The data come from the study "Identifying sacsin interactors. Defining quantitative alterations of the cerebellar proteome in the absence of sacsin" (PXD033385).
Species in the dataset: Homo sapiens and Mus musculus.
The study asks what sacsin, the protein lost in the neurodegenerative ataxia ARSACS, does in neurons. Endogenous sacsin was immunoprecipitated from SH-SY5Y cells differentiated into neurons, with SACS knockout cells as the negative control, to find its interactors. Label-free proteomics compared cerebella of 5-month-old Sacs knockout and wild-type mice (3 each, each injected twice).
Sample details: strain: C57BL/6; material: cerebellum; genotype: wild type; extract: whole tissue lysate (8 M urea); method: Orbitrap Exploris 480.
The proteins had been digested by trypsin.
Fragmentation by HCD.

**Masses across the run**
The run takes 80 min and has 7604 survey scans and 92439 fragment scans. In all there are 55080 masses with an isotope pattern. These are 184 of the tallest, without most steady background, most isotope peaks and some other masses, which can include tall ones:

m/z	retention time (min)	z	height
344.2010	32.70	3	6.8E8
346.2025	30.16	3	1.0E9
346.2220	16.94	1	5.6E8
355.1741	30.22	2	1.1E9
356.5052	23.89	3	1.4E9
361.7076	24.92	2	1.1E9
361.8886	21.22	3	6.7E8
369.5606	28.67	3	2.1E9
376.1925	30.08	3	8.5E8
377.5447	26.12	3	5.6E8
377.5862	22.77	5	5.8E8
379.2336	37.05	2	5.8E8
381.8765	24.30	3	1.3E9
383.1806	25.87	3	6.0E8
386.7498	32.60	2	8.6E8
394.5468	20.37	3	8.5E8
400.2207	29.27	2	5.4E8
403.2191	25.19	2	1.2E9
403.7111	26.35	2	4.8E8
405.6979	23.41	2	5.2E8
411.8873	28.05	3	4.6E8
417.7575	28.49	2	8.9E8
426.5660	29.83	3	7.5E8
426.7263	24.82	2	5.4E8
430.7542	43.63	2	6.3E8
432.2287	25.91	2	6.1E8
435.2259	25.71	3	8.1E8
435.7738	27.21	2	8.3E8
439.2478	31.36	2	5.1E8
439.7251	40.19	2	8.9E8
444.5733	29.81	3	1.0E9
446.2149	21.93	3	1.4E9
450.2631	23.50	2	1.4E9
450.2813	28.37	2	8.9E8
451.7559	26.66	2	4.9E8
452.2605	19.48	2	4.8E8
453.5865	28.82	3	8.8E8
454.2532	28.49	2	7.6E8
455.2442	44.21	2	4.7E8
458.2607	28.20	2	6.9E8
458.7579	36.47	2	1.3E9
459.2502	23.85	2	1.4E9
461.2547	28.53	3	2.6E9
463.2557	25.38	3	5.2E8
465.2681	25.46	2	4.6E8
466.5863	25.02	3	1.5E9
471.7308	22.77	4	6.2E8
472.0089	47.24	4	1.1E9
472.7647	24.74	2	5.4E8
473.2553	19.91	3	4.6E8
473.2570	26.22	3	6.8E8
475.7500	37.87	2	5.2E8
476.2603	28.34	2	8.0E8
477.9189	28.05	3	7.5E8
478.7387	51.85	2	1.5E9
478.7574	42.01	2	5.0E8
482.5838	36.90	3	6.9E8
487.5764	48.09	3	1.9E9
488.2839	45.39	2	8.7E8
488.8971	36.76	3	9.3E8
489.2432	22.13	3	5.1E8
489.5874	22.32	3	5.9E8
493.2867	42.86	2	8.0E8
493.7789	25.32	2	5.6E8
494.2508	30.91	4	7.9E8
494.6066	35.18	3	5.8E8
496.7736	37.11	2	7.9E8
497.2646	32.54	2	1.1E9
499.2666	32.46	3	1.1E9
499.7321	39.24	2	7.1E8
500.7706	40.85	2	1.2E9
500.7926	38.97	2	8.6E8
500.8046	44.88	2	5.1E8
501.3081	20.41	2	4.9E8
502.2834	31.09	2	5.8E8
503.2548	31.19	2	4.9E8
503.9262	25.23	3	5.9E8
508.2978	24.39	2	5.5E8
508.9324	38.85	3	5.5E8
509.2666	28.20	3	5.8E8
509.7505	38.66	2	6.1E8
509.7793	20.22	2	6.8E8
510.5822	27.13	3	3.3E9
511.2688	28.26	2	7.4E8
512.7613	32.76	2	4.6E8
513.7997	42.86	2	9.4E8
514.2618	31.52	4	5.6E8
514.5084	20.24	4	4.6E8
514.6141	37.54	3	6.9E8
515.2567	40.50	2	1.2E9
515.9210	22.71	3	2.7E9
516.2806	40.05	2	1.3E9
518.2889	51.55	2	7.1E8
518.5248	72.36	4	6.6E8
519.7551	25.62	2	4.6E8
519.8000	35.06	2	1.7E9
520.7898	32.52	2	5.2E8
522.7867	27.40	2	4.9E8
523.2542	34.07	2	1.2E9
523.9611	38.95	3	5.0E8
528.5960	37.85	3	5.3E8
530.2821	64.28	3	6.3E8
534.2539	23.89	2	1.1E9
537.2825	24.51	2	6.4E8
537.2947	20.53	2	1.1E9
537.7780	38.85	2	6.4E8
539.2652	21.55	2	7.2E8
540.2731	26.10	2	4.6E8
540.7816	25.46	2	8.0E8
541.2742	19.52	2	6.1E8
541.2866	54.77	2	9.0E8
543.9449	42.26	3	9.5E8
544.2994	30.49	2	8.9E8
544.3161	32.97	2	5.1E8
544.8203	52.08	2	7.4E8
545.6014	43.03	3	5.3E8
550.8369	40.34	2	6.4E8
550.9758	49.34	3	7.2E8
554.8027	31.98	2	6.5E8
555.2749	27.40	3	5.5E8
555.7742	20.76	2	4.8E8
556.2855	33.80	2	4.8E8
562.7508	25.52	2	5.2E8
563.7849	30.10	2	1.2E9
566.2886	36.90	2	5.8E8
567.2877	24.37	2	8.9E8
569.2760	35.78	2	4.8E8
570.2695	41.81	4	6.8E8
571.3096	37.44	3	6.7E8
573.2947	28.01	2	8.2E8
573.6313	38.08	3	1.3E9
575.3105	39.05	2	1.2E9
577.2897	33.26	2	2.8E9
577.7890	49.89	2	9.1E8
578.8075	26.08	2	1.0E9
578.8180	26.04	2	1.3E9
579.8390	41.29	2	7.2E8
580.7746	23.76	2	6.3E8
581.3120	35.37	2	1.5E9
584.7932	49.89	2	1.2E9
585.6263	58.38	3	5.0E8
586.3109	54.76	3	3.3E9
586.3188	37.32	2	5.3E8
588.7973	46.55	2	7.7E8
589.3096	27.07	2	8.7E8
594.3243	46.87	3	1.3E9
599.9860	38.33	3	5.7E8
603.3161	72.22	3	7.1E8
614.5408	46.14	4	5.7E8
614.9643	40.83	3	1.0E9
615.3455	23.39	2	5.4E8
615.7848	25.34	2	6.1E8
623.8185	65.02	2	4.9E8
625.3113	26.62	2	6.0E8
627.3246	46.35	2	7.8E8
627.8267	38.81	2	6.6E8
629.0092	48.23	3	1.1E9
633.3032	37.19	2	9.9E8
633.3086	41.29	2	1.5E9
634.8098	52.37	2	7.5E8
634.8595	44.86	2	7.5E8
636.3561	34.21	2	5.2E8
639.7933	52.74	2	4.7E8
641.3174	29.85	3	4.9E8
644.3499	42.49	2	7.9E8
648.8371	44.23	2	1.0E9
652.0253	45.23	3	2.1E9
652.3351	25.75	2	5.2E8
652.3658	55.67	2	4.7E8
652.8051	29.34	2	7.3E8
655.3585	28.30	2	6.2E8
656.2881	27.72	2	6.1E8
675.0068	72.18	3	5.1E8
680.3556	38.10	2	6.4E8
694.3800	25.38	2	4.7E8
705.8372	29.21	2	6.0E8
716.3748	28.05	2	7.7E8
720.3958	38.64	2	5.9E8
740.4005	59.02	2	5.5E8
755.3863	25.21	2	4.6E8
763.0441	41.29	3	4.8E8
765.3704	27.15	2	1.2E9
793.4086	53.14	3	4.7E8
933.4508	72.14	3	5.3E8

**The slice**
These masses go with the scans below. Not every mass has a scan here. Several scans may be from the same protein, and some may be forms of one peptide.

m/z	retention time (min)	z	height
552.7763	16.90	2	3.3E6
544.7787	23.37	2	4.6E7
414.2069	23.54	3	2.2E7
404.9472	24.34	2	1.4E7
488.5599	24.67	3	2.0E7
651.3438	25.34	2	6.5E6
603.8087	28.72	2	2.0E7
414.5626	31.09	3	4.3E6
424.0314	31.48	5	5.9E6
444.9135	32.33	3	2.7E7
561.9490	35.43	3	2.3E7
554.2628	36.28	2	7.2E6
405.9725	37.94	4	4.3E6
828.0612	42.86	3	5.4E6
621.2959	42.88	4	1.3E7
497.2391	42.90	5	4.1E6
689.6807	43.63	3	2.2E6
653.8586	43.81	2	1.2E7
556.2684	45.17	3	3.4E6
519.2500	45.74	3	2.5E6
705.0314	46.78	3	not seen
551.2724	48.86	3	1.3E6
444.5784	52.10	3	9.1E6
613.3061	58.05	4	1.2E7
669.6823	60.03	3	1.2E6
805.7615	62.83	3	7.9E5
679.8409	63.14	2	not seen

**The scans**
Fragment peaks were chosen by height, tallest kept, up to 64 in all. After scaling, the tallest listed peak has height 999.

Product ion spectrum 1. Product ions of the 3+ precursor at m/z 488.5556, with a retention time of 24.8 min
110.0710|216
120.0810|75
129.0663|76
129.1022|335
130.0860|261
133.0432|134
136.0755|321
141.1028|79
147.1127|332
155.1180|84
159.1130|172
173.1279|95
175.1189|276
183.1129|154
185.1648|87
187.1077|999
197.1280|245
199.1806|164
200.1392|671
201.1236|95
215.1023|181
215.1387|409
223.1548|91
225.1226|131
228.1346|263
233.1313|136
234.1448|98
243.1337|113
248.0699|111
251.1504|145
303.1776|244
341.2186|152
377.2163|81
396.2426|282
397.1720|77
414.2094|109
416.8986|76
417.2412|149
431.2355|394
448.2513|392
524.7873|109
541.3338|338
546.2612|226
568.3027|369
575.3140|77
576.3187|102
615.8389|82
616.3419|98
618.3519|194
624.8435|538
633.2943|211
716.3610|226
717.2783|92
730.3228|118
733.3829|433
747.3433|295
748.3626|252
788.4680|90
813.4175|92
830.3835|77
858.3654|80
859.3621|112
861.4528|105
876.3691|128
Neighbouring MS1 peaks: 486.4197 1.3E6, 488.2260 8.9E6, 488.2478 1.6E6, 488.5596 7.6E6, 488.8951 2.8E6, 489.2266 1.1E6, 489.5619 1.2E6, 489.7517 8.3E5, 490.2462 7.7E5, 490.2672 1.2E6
Assignments:
175.1189,y1 +R
303.1776,y3 +GA
431.2355,y4 +Q
546.2612,y5 +D
633.2943,y6 +S
747.3433,y7 +N
228.1346,b2 +NL
341.2186,b3 +L
414.2094,y4-NH3
858.3654,y8-H2O
200.1392,a2
133.0432,immonium C(cam)
Ranked matches:
1) NLLSC[Carbamidomethyl]ENSDQGAR (0.99)

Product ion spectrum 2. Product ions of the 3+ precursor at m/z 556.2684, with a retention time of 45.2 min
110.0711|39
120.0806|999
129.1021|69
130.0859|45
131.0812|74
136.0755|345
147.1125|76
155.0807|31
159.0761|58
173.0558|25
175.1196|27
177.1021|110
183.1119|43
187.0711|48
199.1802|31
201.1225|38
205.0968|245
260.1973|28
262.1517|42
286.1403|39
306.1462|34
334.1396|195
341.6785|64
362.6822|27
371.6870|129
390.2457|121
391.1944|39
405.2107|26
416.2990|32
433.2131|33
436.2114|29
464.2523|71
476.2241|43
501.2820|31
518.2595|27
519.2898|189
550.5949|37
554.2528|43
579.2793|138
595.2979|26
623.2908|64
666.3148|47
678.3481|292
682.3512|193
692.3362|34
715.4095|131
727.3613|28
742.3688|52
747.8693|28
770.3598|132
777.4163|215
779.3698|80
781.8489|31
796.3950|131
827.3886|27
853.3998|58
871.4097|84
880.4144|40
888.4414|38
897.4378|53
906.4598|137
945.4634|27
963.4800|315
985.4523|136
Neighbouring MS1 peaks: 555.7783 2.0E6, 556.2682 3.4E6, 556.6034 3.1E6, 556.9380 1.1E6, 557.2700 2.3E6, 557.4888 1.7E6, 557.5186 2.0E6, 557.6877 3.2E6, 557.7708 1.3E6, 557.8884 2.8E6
Assignments:
147.1125,y1 +K
390.2457,y3 +SR
519.2898,y4 +E
682.3512,y5 +Y
341.6785,y5++
796.3950,y6 +N
897.4378,y7 +T
173.0558,b2 +DG
476.2241,b4 +FR
623.2908,b5 +F
770.3598,b6 +F
871.4097,b7 +T
436.2114,b7++
985.4523,b8 +N
129.1021,y1-H2O
130.0859,y1-NH3
501.2820,y4-H2O
779.3698,y6-NH3
880.4144,y7-NH3
853.3998,b7-H2O
595.2979,a5
742.3688,a6
550.5949,precursor-NH3+++
177.1021,internal GF-CO
205.0968,internal GF
120.0806,immonium F
136.0755,immonium Y
Ranked matches:
1) DGFRFFTNYESRK (0.99)

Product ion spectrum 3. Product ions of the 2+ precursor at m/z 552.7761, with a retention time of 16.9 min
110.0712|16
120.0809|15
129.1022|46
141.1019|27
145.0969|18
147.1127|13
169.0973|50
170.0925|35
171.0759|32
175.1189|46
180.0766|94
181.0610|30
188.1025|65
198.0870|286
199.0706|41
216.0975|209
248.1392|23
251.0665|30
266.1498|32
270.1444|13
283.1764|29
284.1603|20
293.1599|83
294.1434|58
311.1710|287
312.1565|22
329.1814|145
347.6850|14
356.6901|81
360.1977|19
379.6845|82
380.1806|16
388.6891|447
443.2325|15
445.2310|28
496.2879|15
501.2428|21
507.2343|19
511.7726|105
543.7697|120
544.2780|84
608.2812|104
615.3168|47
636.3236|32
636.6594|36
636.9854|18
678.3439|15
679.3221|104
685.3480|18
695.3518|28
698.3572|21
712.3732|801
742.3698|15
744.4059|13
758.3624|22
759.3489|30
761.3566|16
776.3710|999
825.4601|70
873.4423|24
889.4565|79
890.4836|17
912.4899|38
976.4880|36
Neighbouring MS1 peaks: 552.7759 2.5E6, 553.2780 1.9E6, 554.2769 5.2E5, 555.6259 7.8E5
Assignments:
175.1189,y1 +R
360.1977,y3 +NA
507.2343,y4 +M[Oxidation]
608.2812,y5 +T
679.3221,y6 +A
776.3710,y7 +P
388.6891,y7++
889.4565,y8 +I
445.2310,y8++
976.4880,y9 +S
216.0975,b2 +QS
329.1814,b3 +I
443.2325,y4-CH4SO
615.3168,y6-CH4SO
712.3732,y7-CH4SO
758.3624,y7-H2O
759.3489,y7-NH3
356.6901,y7-CH4SO++
379.6845,y7-H2O++
825.4601,y8-CH4SO
912.4899,y9-CH4SO
198.0870,b2-H2O
199.0706,b2-NH3
311.1710,b3-H2O
312.1565,b3-NH3
188.1025,a2
543.7697,precursor-H2O++
141.1019,internal PA-CO
169.0973,internal PA
270.1444,internal PAT
Ranked matches:
1) QSIPATM[Oxidation]NAR (0.99)

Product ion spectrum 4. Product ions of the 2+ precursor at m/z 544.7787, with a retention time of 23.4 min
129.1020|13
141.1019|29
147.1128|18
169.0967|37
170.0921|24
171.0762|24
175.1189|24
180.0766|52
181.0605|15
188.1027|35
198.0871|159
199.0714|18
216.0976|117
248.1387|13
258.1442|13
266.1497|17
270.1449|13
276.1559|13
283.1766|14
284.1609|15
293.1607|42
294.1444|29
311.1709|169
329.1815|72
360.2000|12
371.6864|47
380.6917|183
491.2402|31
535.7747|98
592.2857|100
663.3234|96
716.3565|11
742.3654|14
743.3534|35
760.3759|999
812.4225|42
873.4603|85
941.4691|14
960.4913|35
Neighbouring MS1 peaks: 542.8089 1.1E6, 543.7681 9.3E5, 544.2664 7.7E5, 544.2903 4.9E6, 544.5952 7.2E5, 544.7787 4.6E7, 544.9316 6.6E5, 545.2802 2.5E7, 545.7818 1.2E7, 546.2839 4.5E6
Relative to scan 3, the neutral mass is about 15.99 Da lighter. The peaks in common include scan 3's b2, b3, y1 and y3. Moved by the same mass, divided by the ion's charge: that scan's y4 to 491.2402, y5 to 592.2857, y6 to 663.3234, y7 to 760.3759, y7++ to 380.6917.
Assignments:
175.1189,y1 +R
360.2000,y3 +NA
491.2402,y4 +M
592.2857,y5 +T
663.3234,y6 +A
760.3759,y7 +P
380.6917,y7++
873.4603,y8 +I
960.4913,y9 +S
216.0976,b2 +QS
329.1815,b3 +I
742.3654,y7-H2O
743.3534,y7-NH3
371.6864,y7-H2O++
198.0871,b2-H2O
199.0714,b2-NH3
311.1709,b3-H2O
188.1027,a2
535.7747,precursor-H2O++
141.1019,internal PA-CO
169.0967,internal PA
270.1449,internal PAT
Ranked matches:
1) QSIPATMNAR (0.99)

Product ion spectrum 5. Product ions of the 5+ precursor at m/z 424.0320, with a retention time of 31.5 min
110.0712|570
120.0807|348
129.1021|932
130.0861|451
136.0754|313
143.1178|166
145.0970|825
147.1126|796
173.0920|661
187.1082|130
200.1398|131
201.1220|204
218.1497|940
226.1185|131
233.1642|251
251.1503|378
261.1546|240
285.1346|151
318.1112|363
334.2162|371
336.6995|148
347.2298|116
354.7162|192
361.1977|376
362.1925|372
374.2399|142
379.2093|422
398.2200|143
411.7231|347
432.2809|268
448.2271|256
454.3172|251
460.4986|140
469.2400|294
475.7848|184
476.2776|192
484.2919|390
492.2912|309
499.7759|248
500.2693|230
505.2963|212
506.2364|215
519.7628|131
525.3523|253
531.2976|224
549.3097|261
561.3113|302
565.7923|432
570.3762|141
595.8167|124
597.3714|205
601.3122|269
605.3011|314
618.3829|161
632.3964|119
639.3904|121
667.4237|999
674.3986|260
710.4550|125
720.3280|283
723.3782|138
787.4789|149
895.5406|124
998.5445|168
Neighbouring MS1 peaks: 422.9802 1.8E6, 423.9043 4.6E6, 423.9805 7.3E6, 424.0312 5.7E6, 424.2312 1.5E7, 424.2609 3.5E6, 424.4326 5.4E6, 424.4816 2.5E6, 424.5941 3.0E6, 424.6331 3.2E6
Assignments:
147.1126,y1 +K
218.1497,y2 +A
723.3782,y6
362.1925,y6++
411.7231,y7++ +V
469.2400,y8++ +D
519.7628,y9++ +T
398.2200,b3 +LFH
475.7848,b8++
129.1021,y1-H2O
130.0861,y1-NH3
200.1398,y2-H2O
201.1220,y2-NH3
531.2976,b9-NH3++
233.1642,a2
506.2364,internal YRAD
110.0712,immonium H
120.0807,immonium F
136.0754,immonium Y
Ranked matches:
1) LFHVRPVTQTDVYRADAK (0.99)
Apparently also in the isolation window: RQYLLLHSLK, 3+, precursor 424.26. Ions: y3 347.2298, b3 448.2271, b4 561.3113, y5 597.3714, b5 674.3986, y6 710.4550, b6 787.4789

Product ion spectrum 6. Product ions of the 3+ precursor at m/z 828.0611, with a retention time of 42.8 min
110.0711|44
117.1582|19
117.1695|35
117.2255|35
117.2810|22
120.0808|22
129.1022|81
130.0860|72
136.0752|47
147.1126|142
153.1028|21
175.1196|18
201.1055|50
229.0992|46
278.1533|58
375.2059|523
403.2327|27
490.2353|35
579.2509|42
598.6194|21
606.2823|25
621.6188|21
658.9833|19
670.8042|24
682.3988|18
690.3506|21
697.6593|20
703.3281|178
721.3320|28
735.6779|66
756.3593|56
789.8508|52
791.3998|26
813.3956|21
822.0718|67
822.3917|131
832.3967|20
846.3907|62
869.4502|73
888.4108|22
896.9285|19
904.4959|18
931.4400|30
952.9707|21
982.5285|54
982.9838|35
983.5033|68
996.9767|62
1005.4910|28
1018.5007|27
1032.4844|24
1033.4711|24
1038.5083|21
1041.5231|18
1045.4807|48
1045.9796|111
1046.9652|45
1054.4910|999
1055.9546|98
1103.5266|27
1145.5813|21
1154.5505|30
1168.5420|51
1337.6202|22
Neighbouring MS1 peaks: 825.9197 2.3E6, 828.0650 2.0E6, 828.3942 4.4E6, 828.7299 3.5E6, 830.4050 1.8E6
Assignments:
147.1126,y1 +K
278.1533,y2 +M
375.2059,y3 +P
490.2353,y4 +D
690.3506,y6 +SL
791.3998,y7 +T
904.4959,y8 +L
1041.5231,y9 +H
1038.5083,y18++
579.2509,b5
606.2823,b10++
670.8042,b11++ +E
721.3320,b12++ +T
789.8508,b13++ +H
846.3907,b14++ +L
896.9285,b15++ +T
996.9767,b17++ +SL
1054.4910,b18++ +D
1168.5420,b20++ +PM
129.1022,y1-H2O
130.0860,y1-NH3
888.4108,b15-NH3++
931.4400,b16-H2O++
1045.4807,b18-H2O++
1045.9796,b18-NH3++
822.0718,precursor-H2O+++
822.3917,precursor-NH3+++
201.1055,internal PM-CO
229.0992,internal PM
110.0711,immonium H
120.0808,immonium F
136.0752,immonium Y
Ranked matches:
1) SYRGDREAFEETHLTSLDPMK (0.99)

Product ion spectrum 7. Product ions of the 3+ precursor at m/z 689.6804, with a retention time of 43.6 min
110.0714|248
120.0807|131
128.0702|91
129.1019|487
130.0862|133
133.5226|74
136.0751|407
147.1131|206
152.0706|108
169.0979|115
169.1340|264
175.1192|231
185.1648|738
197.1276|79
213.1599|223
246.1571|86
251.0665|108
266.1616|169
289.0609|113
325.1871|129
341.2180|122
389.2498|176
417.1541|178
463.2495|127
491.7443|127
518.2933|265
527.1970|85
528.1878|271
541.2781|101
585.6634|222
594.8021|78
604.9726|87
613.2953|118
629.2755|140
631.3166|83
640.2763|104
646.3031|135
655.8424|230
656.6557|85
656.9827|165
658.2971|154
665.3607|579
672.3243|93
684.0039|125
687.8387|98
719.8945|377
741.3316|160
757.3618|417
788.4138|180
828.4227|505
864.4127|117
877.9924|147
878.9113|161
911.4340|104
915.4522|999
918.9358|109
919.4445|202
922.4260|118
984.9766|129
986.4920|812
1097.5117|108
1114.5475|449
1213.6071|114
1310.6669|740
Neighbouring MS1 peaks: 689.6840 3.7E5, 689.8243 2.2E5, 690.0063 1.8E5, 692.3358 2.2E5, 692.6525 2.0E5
Assignments:
175.1192,y1 +R
389.2498,y3 +TL
518.2933,y4 +E
665.3607,y5 +F
828.4227,y6 +Y
915.4522,y7 +S
986.4920,y8 +A
1114.5475,y9 +Q
1213.6071,y10 +V
1310.6669,y11 +P
655.8424,y11++
719.8945,y12++ +K
788.4138,y13++ +H
656.6557,y16+++ +LQC[Trioxidation]
213.1599,b2 +VL
341.2180,b3 +Q
629.2755,b5 +C[Trioxidation]H
757.3618,b6 +K
541.2781,b9++ +PVQ
1097.5117,y9-NH3
918.9358,y15-H2O++
919.4445,y15-NH3++
185.1648,a2
684.0039,precursor-NH3+++
169.1340,internal PV-CO
197.1276,internal PV
266.1616,internal HK
289.0609,internal C[Trioxidation]H
325.1871,internal PVQ
417.1541,internal C[Trioxidation]HK
110.0714,immonium H
120.0807,immonium F
136.0751,immonium Y
Ranked matches:
1) VLQC[Trioxidation]HKPVQASYFETLR (0.90)

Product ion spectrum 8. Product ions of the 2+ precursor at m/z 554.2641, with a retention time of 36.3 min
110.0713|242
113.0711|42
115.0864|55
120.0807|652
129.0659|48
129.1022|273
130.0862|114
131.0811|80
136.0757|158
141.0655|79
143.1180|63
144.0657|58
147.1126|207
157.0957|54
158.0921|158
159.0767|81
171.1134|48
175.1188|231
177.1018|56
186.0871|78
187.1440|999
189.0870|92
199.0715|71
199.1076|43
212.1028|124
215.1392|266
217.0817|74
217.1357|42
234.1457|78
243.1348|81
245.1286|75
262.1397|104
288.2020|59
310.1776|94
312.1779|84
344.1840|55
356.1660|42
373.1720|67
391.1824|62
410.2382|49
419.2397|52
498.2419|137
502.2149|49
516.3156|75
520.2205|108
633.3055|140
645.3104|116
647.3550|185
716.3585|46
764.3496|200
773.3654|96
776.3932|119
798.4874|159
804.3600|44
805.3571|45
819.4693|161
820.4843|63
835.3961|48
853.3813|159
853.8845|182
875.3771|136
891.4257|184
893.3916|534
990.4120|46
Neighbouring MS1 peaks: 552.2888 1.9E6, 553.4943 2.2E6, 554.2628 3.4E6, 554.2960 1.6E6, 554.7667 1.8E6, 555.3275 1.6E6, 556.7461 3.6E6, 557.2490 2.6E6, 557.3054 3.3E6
Assignments:
147.1126,y1 +K
262.1397,y2 +D
391.1824,y3 +E
520.2205,y4 +E
633.3055,y5 +L
764.3496,y6 +M
893.3916,y7 +E
215.1392,b2 +TL
344.1840,b3 +E
129.1022,y1-H2O
130.0862,y1-NH3
373.1720,y3-H2O
502.2149,y4-H2O
875.3771,y7-H2O
187.1440,a2
Ranked matches:
1) TLEMLEEDK (0.99)

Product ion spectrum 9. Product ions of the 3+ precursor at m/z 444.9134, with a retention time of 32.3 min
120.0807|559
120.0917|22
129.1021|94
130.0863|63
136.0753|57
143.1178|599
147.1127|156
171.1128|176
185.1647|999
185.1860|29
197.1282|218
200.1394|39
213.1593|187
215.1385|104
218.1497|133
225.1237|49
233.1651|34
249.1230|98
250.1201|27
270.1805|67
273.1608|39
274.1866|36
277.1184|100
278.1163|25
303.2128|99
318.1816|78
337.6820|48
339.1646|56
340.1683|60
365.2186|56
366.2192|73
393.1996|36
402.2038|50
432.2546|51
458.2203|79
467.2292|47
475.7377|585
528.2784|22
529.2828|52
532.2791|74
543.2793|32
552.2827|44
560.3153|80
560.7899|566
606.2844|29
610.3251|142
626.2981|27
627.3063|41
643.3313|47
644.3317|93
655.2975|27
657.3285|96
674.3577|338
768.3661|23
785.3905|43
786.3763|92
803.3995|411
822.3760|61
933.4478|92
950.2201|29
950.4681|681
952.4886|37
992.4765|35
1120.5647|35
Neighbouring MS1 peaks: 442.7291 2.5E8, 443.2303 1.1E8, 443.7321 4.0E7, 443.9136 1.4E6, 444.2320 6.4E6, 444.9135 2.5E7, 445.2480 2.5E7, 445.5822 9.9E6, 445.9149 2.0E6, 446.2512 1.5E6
Assignments:
147.1127,y1 +K
303.2128,y2 +R
432.2546,y3 +E
560.3153,y4 +Q
674.3577,y5 +N
337.6820,y5++
803.3995,y6 +E
402.2038,y6++
950.4681,y7 +F
475.7377,y7++
532.2791,y8++ +I
1120.5647,y9 +G
560.7899,y9++
610.3251,y10++ +V
213.1593,b2 +LV
270.1805,b3 +G
129.1021,y1-H2O
130.0863,y1-NH3
657.3285,y5-NH3
785.3905,y6-H2O
786.3763,y6-NH3
393.1996,y6-H2O++
933.4478,y7-NH3
467.2292,y7-NH3++
552.2827,y9-NH3++
185.1647,a2
143.1178,internal GI-CO
171.1128,internal GI
249.1230,internal FE-CO
277.1184,internal FE
318.1816,internal GIF
120.0807,immonium F
Ranked matches:
1) LVGIFENQERK (0.99)

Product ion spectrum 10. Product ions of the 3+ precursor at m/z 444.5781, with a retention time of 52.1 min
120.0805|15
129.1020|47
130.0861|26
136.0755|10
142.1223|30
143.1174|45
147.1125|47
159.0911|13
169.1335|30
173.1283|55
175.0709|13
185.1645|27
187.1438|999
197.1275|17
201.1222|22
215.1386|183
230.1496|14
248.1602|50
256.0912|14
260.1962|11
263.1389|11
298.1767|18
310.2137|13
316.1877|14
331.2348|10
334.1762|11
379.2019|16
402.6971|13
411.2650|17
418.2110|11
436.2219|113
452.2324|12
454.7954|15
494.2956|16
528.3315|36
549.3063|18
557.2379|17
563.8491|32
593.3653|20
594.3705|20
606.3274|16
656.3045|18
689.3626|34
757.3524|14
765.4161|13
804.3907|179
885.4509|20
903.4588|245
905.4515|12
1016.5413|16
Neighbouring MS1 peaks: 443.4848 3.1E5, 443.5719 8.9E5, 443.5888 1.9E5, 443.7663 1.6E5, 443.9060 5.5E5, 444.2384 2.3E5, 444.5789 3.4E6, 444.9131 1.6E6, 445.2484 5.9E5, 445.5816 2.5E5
Assignments: no ion series assigned
Ranked matches: not identified

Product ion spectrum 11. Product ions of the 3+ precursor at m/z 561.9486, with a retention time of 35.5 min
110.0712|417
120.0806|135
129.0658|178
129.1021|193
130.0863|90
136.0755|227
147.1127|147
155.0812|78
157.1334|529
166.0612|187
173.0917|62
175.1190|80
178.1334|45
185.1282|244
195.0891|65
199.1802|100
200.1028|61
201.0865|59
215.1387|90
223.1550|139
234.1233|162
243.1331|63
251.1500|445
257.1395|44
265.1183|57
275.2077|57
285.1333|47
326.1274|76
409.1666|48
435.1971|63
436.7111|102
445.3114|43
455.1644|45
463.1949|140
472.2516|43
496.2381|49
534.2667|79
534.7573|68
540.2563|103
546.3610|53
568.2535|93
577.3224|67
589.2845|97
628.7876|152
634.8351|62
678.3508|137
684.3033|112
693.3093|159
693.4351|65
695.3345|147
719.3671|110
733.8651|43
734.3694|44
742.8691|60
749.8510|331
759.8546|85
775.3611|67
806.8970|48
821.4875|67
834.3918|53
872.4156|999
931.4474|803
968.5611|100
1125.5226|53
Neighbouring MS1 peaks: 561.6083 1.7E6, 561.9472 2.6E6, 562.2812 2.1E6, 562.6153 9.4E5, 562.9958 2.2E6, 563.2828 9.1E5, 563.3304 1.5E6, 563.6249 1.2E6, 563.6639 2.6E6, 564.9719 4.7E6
Assignments:
147.1127,y1 +K
275.2077,y2 +K
445.3114,y4 +GI
546.3610,y5 +T
693.4351,y6 +F
821.4875,y7 +Q
968.5611,y8 +F
577.3224,y10++ +GQ
634.8351,y11++ +D
678.3508,y12++ +S
742.8691,y13++ +E
806.8970,y15++ +GA
129.0658,b2 +AG
200.1028,b3 +A
129.1021,y1-H2O
130.0863,y1-NH3
733.8651,y13-H2O++
120.0806,immonium F
734.3694,y13-H2O++ isotope
Ranked matches:
1) AGAESDGQFQFTGIKK (0.99)

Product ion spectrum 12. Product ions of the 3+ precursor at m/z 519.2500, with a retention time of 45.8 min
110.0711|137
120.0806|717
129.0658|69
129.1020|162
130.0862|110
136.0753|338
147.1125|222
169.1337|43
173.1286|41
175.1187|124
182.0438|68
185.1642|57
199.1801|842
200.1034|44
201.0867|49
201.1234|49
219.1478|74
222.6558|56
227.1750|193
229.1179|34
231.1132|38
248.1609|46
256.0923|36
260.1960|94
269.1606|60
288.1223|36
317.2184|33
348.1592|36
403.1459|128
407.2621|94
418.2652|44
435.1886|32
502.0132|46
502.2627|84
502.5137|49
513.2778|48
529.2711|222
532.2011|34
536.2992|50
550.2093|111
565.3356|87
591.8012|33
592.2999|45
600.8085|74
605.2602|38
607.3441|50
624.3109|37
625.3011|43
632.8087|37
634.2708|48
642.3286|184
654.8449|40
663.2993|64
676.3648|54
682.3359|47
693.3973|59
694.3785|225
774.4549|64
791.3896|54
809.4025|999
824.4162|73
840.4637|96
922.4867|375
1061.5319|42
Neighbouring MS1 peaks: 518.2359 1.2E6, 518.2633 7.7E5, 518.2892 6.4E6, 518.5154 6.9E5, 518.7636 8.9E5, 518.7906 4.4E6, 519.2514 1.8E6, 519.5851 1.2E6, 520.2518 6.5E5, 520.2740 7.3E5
Relative to scan 11, this peptide measures about 128.10 Da lighter. Recurring here: scan 11's b2, b3 and y1. Shifted by that mass: scan 11's y4 to 317.2184 (y3 here), y5 to 418.2652 (y4 here), y6 to 565.3356 (y5 here), y7 to 693.3973 (y6 here), y8 to 840.4637 (y7 here).
Assignments:
147.1125,y1 +K
260.1960,y2 +I
317.2184,y3 +G
418.2652,y4 +T
565.3356,y5 +F
693.3973,y6 +Q
840.4637,y7 +F
513.2778,y9++ +GQ
129.0658,b2 +AG
200.1034,b3 +A
129.1020,y1-H2O
130.0862,y1-NH3
201.1234,y4-NH3++
676.3648,y6-NH3
403.1459,internal AESD
120.0806,immonium F
Ranked matches:
1) AGAESDGQFQFTGIK (0.99)
Apparently also in the isolation window: ILDSAEFIK, 2+, precursor 518.29. Ions: b2 227.1750, y5 607.3441, y6 694.3785, y7 809.4025, y8 922.4867

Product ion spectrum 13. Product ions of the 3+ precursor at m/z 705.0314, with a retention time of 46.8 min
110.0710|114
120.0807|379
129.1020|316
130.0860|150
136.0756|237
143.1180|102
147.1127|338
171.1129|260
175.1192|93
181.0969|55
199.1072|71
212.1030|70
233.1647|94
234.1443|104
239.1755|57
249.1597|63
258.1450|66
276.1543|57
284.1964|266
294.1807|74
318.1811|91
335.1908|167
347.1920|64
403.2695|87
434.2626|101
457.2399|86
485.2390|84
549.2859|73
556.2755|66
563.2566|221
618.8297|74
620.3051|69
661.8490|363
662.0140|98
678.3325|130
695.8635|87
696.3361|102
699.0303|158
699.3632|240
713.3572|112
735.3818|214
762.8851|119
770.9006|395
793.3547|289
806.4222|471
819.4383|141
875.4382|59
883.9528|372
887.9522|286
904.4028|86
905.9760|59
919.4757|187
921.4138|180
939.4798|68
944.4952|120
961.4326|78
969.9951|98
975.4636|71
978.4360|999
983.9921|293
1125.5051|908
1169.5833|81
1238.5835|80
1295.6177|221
Assignments:
147.1127,y1 +K
276.1543,y2 +E
347.1920,y3 +A
713.3572,b11++
762.8851,b12++ +V
819.4383,b13++ +L
883.9528,b14++ +E
919.4757,b15++ +A
983.9921,b16++ +E
129.1020,y1-H2O
130.0860,y1-NH3
258.1450,y2-H2O
457.2399,y8-NH3++
875.4382,b14-NH3++
699.0303,precursor-H2O+++
699.3632,precursor-NH3+++
Ranked matches:
1) EQREELERLNQVLEAEK (0.90)
Apparently also in the isolation window: IGIFGQDEDVTSK, 2+, precursor 704.85. Ions: b2 171.1129, y2 234.1443, b3 284.1964, y3 335.1908, y4 434.2626, y5 549.2859, y6 678.3325, y7 793.3547, y8 921.4138, y9 978.4360, y10 1125.5051, y11 1238.5835, y12 1295.6177

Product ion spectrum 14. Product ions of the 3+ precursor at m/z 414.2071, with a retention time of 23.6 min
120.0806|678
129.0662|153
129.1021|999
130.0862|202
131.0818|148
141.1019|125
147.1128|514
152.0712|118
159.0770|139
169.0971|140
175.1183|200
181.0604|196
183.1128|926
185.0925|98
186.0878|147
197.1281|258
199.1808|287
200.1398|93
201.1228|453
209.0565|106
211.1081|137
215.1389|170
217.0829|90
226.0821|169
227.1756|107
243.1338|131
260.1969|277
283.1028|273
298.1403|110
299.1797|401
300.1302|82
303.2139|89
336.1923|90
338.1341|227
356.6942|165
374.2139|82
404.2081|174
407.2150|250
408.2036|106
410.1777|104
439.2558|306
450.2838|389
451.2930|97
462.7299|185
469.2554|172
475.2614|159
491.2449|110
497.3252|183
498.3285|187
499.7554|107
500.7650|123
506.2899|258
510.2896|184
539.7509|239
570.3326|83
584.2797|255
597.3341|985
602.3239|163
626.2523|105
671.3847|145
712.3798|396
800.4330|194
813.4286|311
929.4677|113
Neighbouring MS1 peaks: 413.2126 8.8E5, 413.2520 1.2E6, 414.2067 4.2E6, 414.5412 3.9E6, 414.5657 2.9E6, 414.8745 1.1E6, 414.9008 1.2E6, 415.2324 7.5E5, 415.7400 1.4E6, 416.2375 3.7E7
Assignments:
147.1128,y1 +K
303.2139,y2 +R
450.2838,y3 +F
299.1797,y4++ +F
712.3798,y5 +D
356.6942,y5++
813.4286,y6 +T
407.2150,y6++
499.7554,y8++ +GQ
300.1302,b3 +QNG
129.1021,y1-H2O
130.0862,y1-NH3
462.7299,y7-NH3++
491.2449,y8-NH3++
226.0821,b2-NH3
283.1028,b3-NH3
410.1777,b4-H2O
626.2523,b6-H2O
408.2036,precursor-H2O+++
120.0806,immonium F
Ranked matches:
1) QNGQTDFFRK (0.99)

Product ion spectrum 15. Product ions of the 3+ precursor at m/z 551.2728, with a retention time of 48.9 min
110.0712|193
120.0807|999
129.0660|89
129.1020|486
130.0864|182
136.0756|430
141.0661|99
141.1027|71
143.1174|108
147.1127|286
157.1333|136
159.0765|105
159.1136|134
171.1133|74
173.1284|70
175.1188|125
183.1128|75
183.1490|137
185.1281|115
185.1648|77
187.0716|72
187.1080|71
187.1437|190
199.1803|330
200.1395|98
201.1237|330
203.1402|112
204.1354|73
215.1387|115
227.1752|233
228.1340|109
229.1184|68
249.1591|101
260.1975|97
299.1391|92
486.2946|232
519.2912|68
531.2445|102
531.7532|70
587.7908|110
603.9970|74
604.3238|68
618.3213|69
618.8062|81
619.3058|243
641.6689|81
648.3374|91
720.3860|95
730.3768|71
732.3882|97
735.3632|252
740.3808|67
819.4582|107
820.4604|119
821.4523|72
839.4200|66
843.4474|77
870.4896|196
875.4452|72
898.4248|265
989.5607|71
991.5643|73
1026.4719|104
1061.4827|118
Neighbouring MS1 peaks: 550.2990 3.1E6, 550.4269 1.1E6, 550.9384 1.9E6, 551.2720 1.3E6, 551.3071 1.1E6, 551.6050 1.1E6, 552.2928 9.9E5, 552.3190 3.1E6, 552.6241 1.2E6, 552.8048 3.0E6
Assignments:
147.1127,y1 +K
519.2912,y4 +SER
648.3374,y5 +E
735.3632,y6 +S
898.4248,y7 +Y
1061.4827,y8 +Y
531.2445,y8++
587.7908,y9++ +L
129.1020,y1-H2O
130.0864,y1-NH3
120.0807,immonium F
136.0756,immonium Y
Ranked matches:
1) ESFLLYYSESERK isolated at M+1 (0.99)

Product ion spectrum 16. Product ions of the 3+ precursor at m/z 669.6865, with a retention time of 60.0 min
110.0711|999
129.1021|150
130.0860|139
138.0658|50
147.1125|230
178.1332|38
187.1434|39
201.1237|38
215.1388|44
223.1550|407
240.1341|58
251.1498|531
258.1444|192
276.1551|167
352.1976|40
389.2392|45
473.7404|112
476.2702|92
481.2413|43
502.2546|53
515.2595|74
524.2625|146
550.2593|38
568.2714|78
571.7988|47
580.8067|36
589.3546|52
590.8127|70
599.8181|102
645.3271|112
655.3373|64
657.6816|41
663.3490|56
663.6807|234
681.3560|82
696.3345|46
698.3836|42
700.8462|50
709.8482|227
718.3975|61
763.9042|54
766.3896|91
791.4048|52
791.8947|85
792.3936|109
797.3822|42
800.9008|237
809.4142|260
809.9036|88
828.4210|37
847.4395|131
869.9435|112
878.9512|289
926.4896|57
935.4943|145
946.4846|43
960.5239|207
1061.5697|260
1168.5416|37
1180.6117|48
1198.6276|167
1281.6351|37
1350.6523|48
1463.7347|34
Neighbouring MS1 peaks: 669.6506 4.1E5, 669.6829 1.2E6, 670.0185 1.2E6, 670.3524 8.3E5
Assignments:
147.1125,y1 +K
276.1551,y2 +E
389.2392,y3 +I
476.2702,y4 +S
589.3546,y5 +L
718.3975,y6 +E
847.4395,y7 +E
960.5239,y8 +L
1061.5697,y9 +T
1198.6276,y10 +H
599.8181,y10++
763.9042,y13++ +SLQ
828.4210,y14++ +E
878.9512,y15++ +T
935.4943,y16++ +L
251.1498,b2 +HL
352.1976,b3 +T
481.2413,b4 +E
568.2714,b5 +S
681.3560,b6 +L
809.4142,b7 +Q
473.7404,b8++ +H
524.2625,b9++ +T
580.8067,b10++ +L
645.3271,b11++ +E
709.8482,b12++ +E
766.3896,b13++ +L
809.9036,b14++ +S
129.1021,y1-H2O
130.0860,y1-NH3
258.1444,y2-H2O
1180.6117,y10-H2O
590.8127,y10-H2O++
655.3373,y11-NH3++
869.9435,y15-H2O++
926.4896,y16-H2O++
550.2593,b5-H2O
663.3490,b6-H2O
791.4048,b7-H2O
792.3936,b7-NH3
515.2595,b9-H2O++
571.7988,b10-H2O++
700.8462,b12-H2O++
800.9008,b14-H2O++
223.1550,a2
663.6807,precursor-H2O+++
187.1434,internal LT-CO
201.1237,internal SL
215.1388,internal LT
110.0711,immonium H
Ranked matches:
1) HLTESLQHTLEELSIEK (0.99)

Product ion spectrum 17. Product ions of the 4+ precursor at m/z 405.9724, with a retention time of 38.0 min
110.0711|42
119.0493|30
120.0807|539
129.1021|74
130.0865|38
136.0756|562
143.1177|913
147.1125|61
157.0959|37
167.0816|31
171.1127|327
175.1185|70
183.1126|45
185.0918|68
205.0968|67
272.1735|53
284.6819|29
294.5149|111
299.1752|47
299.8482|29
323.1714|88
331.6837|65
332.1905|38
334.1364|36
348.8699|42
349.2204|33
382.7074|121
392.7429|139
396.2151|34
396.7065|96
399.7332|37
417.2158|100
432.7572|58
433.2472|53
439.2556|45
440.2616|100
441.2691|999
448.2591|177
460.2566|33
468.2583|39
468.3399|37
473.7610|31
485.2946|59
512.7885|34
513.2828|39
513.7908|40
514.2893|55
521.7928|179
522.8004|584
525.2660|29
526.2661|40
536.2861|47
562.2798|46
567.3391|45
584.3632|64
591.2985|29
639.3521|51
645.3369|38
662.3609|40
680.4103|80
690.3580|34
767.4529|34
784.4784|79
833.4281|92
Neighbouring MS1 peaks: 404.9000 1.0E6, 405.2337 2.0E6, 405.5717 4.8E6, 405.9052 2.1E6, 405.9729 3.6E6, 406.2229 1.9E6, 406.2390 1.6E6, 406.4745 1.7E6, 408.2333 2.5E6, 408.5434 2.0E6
Assignments:
147.1125,y1 +K
433.2472,y4 +AQS
562.2798,y5 +E
591.2985,b5
833.4281,b7 +LE
417.2158,b7++
473.7610,b8++ +L
129.1021,y1-H2O
130.0865,y1-NH3
521.7928,b9-NH3++
110.0711,immonium H
Ranked matches:
1) HRPEALELLEAQSK (0.90)

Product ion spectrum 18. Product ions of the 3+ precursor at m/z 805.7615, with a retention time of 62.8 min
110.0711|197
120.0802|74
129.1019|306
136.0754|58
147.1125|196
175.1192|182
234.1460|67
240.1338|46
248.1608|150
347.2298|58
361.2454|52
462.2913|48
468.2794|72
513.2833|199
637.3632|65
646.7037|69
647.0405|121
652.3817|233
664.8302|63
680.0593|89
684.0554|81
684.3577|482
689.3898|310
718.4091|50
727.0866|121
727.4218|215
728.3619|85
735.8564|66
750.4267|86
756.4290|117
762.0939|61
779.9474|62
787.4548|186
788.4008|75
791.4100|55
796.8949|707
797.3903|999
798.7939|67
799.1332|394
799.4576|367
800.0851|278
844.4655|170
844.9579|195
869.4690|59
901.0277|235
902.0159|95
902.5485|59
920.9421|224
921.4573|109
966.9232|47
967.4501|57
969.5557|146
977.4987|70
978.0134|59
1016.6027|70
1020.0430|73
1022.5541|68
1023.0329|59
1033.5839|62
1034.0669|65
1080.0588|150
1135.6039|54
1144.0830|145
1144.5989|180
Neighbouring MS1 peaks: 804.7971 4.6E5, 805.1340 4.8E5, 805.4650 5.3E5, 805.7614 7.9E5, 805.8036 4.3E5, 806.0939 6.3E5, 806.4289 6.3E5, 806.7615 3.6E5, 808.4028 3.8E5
Assignments:
147.1125,y1 +K
248.1608,y2 +T
361.2454,y3 +L
462.2913,y4 +T
1016.6027,y9
779.9474,y14++
844.4655,y15++ +E
1022.5541,y18++ +LQD
1080.0588,y19++ +D
1144.0830,y20++ +Q
728.3619,b6
664.8302,b11++
735.8564,b13++ +AA
920.9421,b16++ +QLE
977.4987,b17++ +I
129.1019,y1-H2O
240.1338,b2-NH3
120.0802,b2-H2O++
800.0851,precursor-NH3+++
Ranked matches:
1) KQDLQDERDSLAAQLEITLTK (0.99)

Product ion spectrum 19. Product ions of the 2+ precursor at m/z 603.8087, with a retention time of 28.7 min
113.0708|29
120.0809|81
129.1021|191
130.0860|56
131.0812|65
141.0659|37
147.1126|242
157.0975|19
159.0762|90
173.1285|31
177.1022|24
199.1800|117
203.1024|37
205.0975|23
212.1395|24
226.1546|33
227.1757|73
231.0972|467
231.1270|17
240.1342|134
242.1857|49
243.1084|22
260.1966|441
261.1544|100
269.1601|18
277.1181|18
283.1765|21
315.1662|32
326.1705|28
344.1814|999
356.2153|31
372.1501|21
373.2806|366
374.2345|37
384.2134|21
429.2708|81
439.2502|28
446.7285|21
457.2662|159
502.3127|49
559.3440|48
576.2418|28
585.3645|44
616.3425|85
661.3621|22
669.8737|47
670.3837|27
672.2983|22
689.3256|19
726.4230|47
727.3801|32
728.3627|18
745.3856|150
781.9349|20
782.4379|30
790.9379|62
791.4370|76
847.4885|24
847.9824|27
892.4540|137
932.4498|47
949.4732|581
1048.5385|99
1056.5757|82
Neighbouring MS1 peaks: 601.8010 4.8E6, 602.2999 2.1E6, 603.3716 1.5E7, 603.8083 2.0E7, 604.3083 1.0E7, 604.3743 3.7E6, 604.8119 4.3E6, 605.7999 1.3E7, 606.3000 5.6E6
Assignments:
147.1126,y1 +K
261.1544,y2 +N
374.2345,y3 +I
616.3425,y5 +NQ
745.3856,y6 +E
892.4540,y7 +F
446.7285,y7++
949.4732,y8 +G
1048.5385,y9 +V
159.0762,b2 +GT
315.1662,b4 +VG
129.1021,y1-H2O
130.0860,y1-NH3
727.3801,y6-H2O
728.3627,y6-NH3
932.4498,y8-NH3
141.0659,b2-H2O
240.1342,b3-H2O
131.0812,a2
372.1501,internal ENQ
120.0809,immonium F
Ranked matches:
1) GTVGFENQINK (0.99)

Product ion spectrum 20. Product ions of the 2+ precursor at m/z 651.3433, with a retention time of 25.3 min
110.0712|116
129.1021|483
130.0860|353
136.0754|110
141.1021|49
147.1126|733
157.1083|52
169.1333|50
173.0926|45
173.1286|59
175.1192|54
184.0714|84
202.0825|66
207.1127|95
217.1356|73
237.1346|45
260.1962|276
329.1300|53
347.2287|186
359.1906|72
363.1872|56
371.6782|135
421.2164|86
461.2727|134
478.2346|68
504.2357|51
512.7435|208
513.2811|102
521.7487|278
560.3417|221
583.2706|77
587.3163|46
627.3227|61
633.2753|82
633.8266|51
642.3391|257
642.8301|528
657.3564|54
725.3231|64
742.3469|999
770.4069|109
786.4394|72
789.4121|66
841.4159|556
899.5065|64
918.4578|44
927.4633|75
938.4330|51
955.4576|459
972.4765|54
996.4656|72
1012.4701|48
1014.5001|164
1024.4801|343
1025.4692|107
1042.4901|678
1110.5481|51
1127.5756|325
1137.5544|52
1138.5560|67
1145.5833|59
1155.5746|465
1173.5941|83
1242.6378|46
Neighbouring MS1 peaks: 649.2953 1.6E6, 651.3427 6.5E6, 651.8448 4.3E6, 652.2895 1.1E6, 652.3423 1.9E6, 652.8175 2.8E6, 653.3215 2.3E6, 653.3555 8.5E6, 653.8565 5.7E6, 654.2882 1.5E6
Assignments:
147.1126,y1 +K
260.1962,y2 +L
347.2287,y3 +S
461.2727,y4 +N
560.3417,y5 +V
789.4121,y7 +ND
918.4578,y8 +E
1145.5833,y10 +NL
513.2811,b4
627.3227,b5 +N
742.3469,b6 +D
371.6782,b6++
841.4159,b7 +V
421.2164,b7++
955.4576,b8 +N
478.2346,b8++
1042.4901,b9 +S
521.7487,b9++
1155.5746,b10 +L
129.1021,y1-H2O
130.0860,y1-NH3
657.3564,y6-H2O
1014.5001,y9-NH3
1127.5756,y10-H2O
725.3231,b6-NH3
938.4330,b8-NH3
1024.4801,b9-H2O
1025.4692,b9-NH3
512.7435,b9-H2O++
1137.5544,b10-H2O
1138.5560,b10-NH3
927.4633,a8
642.3391,precursor-H2O++
642.8301,precursor-NH3++
184.0714,internal NS-H2O
202.0825,internal NS
Ranked matches:
1) RNLENDVNSLK (0.99)

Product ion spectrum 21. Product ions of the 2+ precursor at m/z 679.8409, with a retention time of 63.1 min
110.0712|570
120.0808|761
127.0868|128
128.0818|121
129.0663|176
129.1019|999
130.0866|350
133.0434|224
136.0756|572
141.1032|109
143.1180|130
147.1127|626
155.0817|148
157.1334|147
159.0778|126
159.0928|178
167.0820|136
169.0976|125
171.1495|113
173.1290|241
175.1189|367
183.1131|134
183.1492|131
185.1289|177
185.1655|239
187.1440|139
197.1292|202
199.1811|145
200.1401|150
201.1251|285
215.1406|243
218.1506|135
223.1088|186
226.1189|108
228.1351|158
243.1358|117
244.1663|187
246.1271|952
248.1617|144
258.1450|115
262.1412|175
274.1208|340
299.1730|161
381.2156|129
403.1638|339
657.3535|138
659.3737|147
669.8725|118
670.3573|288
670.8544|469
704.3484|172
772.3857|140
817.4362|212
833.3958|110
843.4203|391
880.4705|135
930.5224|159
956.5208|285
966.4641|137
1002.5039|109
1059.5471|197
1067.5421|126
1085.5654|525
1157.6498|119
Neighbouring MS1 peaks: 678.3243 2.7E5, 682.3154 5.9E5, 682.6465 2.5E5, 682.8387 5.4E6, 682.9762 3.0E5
Assignments:
147.1127,y1 +K
218.1506,y2 +A
381.2156,y3 +Y
657.3535,y5 +YL
772.3857,y6 +D
843.4203,y7 +A
956.5208,y8 +L
1085.5654,y9 +E
274.1208,b2 +C[Carbamidomethyl]L
403.1638,b3 +E
129.1019,y1-H2O
130.0866,y1-NH3
200.1401,y2-H2O
201.1251,y2-NH3
1067.5421,y9-H2O
133.0434,a1
246.1271,a2
136.0756,immonium Y
Ranked matches:
1) C[Carbamidomethyl]LELADYLYAK (0.90)

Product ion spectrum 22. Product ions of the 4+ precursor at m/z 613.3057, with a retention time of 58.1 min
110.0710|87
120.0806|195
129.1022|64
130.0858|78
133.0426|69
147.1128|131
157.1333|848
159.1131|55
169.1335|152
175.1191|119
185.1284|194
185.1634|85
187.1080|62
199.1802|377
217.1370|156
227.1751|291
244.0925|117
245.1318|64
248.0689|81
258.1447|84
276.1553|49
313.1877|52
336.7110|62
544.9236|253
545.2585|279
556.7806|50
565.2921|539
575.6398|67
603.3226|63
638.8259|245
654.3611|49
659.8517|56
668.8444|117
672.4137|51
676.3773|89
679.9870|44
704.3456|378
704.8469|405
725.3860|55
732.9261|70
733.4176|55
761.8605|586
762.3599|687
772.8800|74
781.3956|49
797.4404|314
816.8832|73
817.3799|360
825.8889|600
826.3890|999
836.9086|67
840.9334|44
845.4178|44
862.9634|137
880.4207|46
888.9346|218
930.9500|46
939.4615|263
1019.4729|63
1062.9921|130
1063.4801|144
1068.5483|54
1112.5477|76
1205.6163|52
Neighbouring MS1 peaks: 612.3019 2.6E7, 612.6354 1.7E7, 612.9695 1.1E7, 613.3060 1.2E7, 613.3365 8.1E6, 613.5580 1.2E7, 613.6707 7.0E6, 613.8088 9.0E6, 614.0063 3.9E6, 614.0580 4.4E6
Assignments:
147.1128,y1 +K
654.3611,y5
1068.5483,y8 +EWV
1205.6163,y9 +H
659.8517,y10++ +L
781.3956,y12++ +QD
845.4178,y13++ +Q
888.9346,y14++ +S
939.4615,y15++ +T
1019.4729,y16++ +C[Carbamidomethyl]
679.9870,y16+++
1062.9921,y17++ +S
1112.5477,y18++ +V
227.1751,b2 +IL
129.1022,y1-H2O
130.0858,y1-NH3
258.1447,y2-NH3
772.8800,y12-NH3++
836.9086,y13-NH3++
880.4207,y14-NH3++
930.9500,y15-NH3++
199.1802,a2
110.0710,immonium H
133.0426,immonium C(cam)
Ranked matches:
1) ILVSC[Carbamidomethyl]TSQQDLHEWVEHLQK (0.99)

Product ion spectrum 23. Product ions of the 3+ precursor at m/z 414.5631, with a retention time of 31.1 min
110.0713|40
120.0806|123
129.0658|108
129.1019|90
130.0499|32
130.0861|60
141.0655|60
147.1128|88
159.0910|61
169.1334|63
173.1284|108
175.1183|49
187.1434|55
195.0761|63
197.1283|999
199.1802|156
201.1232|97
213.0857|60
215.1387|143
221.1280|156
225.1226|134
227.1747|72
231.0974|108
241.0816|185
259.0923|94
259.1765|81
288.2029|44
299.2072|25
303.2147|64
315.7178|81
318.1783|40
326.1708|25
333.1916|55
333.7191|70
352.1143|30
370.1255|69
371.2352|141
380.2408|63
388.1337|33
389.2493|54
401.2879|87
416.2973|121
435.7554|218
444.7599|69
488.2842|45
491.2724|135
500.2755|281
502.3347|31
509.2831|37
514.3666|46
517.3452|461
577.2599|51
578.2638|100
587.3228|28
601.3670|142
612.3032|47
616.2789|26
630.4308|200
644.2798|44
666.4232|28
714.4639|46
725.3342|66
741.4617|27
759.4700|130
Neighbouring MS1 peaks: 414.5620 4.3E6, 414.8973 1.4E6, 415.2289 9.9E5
Assignments:
147.1128,y1 +K
303.2147,y2 +R
416.2973,y3 +L
517.3452,y4 +T
259.1765,y4++
630.4308,y5 +I
315.7178,y5++
759.4700,y6 +E
380.2408,y6++
435.7554,y7++ +E[Dehydrated]
500.2755,y8++ +E
725.3342,b6
129.1019,y1-H2O
130.0861,y1-NH3
741.4617,y6-H2O
371.2352,y6-H2O++
491.2724,y8-H2O++
225.1226,b2-H2O
215.1387,a2
352.1143,internal EE[Dehydrated]E-H2O
370.1255,internal EE[Dehydrated]E
Ranked matches:
1) ELEE[Dehydrated]EITLRK (0.50)
2) ELE[Dehydrated]EEITLRK (0.35)
3) E[Dehydrated]LEEEITLRK (0.05)
4) something else (0.10)
Localization is not certain.

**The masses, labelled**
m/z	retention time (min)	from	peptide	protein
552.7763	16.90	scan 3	QSIPATM[Oxidation]NAR	Tnr
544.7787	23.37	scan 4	QSIPATMNAR	Tnr
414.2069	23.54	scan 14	QNGQTDFFRK	Tnr
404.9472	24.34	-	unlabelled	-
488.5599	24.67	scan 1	NLLSC[Carbamidomethyl]ENSDQGAR	Gad1
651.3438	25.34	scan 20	RNLENDVNSLK	Rock2
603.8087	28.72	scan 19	GTVGFENQINK	Gad1
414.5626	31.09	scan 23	ELEE[Dehydrated]EITLRK (site uncertain)	Rock2
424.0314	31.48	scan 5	LFHVRPVTQTDVYRADAK	Rock2
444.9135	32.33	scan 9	LVGIFENQERK	Nudt3
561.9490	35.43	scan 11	AGAESDGQFQFTGIKK	Atp5mk
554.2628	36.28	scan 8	TLEMLEEDK	Plekhd1
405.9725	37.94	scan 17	HRPEALELLEAQSK	Kcnip4
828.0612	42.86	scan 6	SYRGDREAFEETHLTSLDPMK	Pnpo
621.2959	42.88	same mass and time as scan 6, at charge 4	SYRGDREAFEETHLTSLDPMK	Pnpo
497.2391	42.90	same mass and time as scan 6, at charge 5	SYRGDREAFEETHLTSLDPMK	Pnpo
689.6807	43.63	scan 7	VLQC[Trioxidation]HKPVQASYFETLR	Nudt3
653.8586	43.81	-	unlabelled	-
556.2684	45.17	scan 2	DGFRFFTNYESRK	Pnpo
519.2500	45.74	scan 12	AGAESDGQFQFTGIK	Atp5mk
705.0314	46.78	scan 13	EQREELERLNQVLEAEK	Plekhd1
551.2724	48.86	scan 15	ESFLLYYSESERK isolated at M+1	Plekhd1
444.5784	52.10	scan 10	unlabelled	-
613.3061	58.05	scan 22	ILVSC[Carbamidomethyl]TSQQDLHEWVEHLQK	Arhgef7
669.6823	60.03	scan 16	HLTESLQHTLEELSIEK	Plekhd1
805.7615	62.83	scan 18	KQDLQDERDSLAAQLEITLTK	Rock2
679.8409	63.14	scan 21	C[Carbamidomethyl]LELADYLYAK	Gad1

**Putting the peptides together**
- Scans 1, 19 and 21: 3 peptides of Glutamate decarboxylase 1 (Gad1, P48318). These scans cover residues 74-86 and 471-492 of its 593 residues.
- Scans 2 and 6: 2 peptides of Pyridoxine-5'-phosphate oxidase (Pnpo, Q91XF0). These scans cover residues 40-60 and 105-117 of its 261 residues.
- Scans 3, 4 and 14: 2 peptides of Tenascin-R (Tnr, Q8BYI9). These scans cover residues 674-683 and 1184-1193 of its 1358 residues.
- Scans 5, 18, 20 and 23: 4 peptides of Rho-associated protein kinase 2 (Rock2, P70336). These scans cover residues 483-492, 527-537, 901-921 and 1205-1222 of its 1388 residues.
- Scans 7 and 9: 2 peptides of Diphosphoinositol polyphosphate phosphohydrolase 1 (Nudt3, Q9JI46). These scans cover residues 80-90 and 128-144 of its 168 residues.
- Scans 8, 13, 15 and 16: 4 peptides of Pleckstrin homology domain-containing family D member 1 (Plekhd1, B2RPU2). These scans cover residues 56-68, 182-198, 238-254 and 257-265 of its 505 residues.
- Scans 11 and 12: 2 peptides of ATP synthase F(0) complex subunit k, mitochondrial (Atp5mk, Q78IK2). These scans cover residues 2-17 of its 58 residues.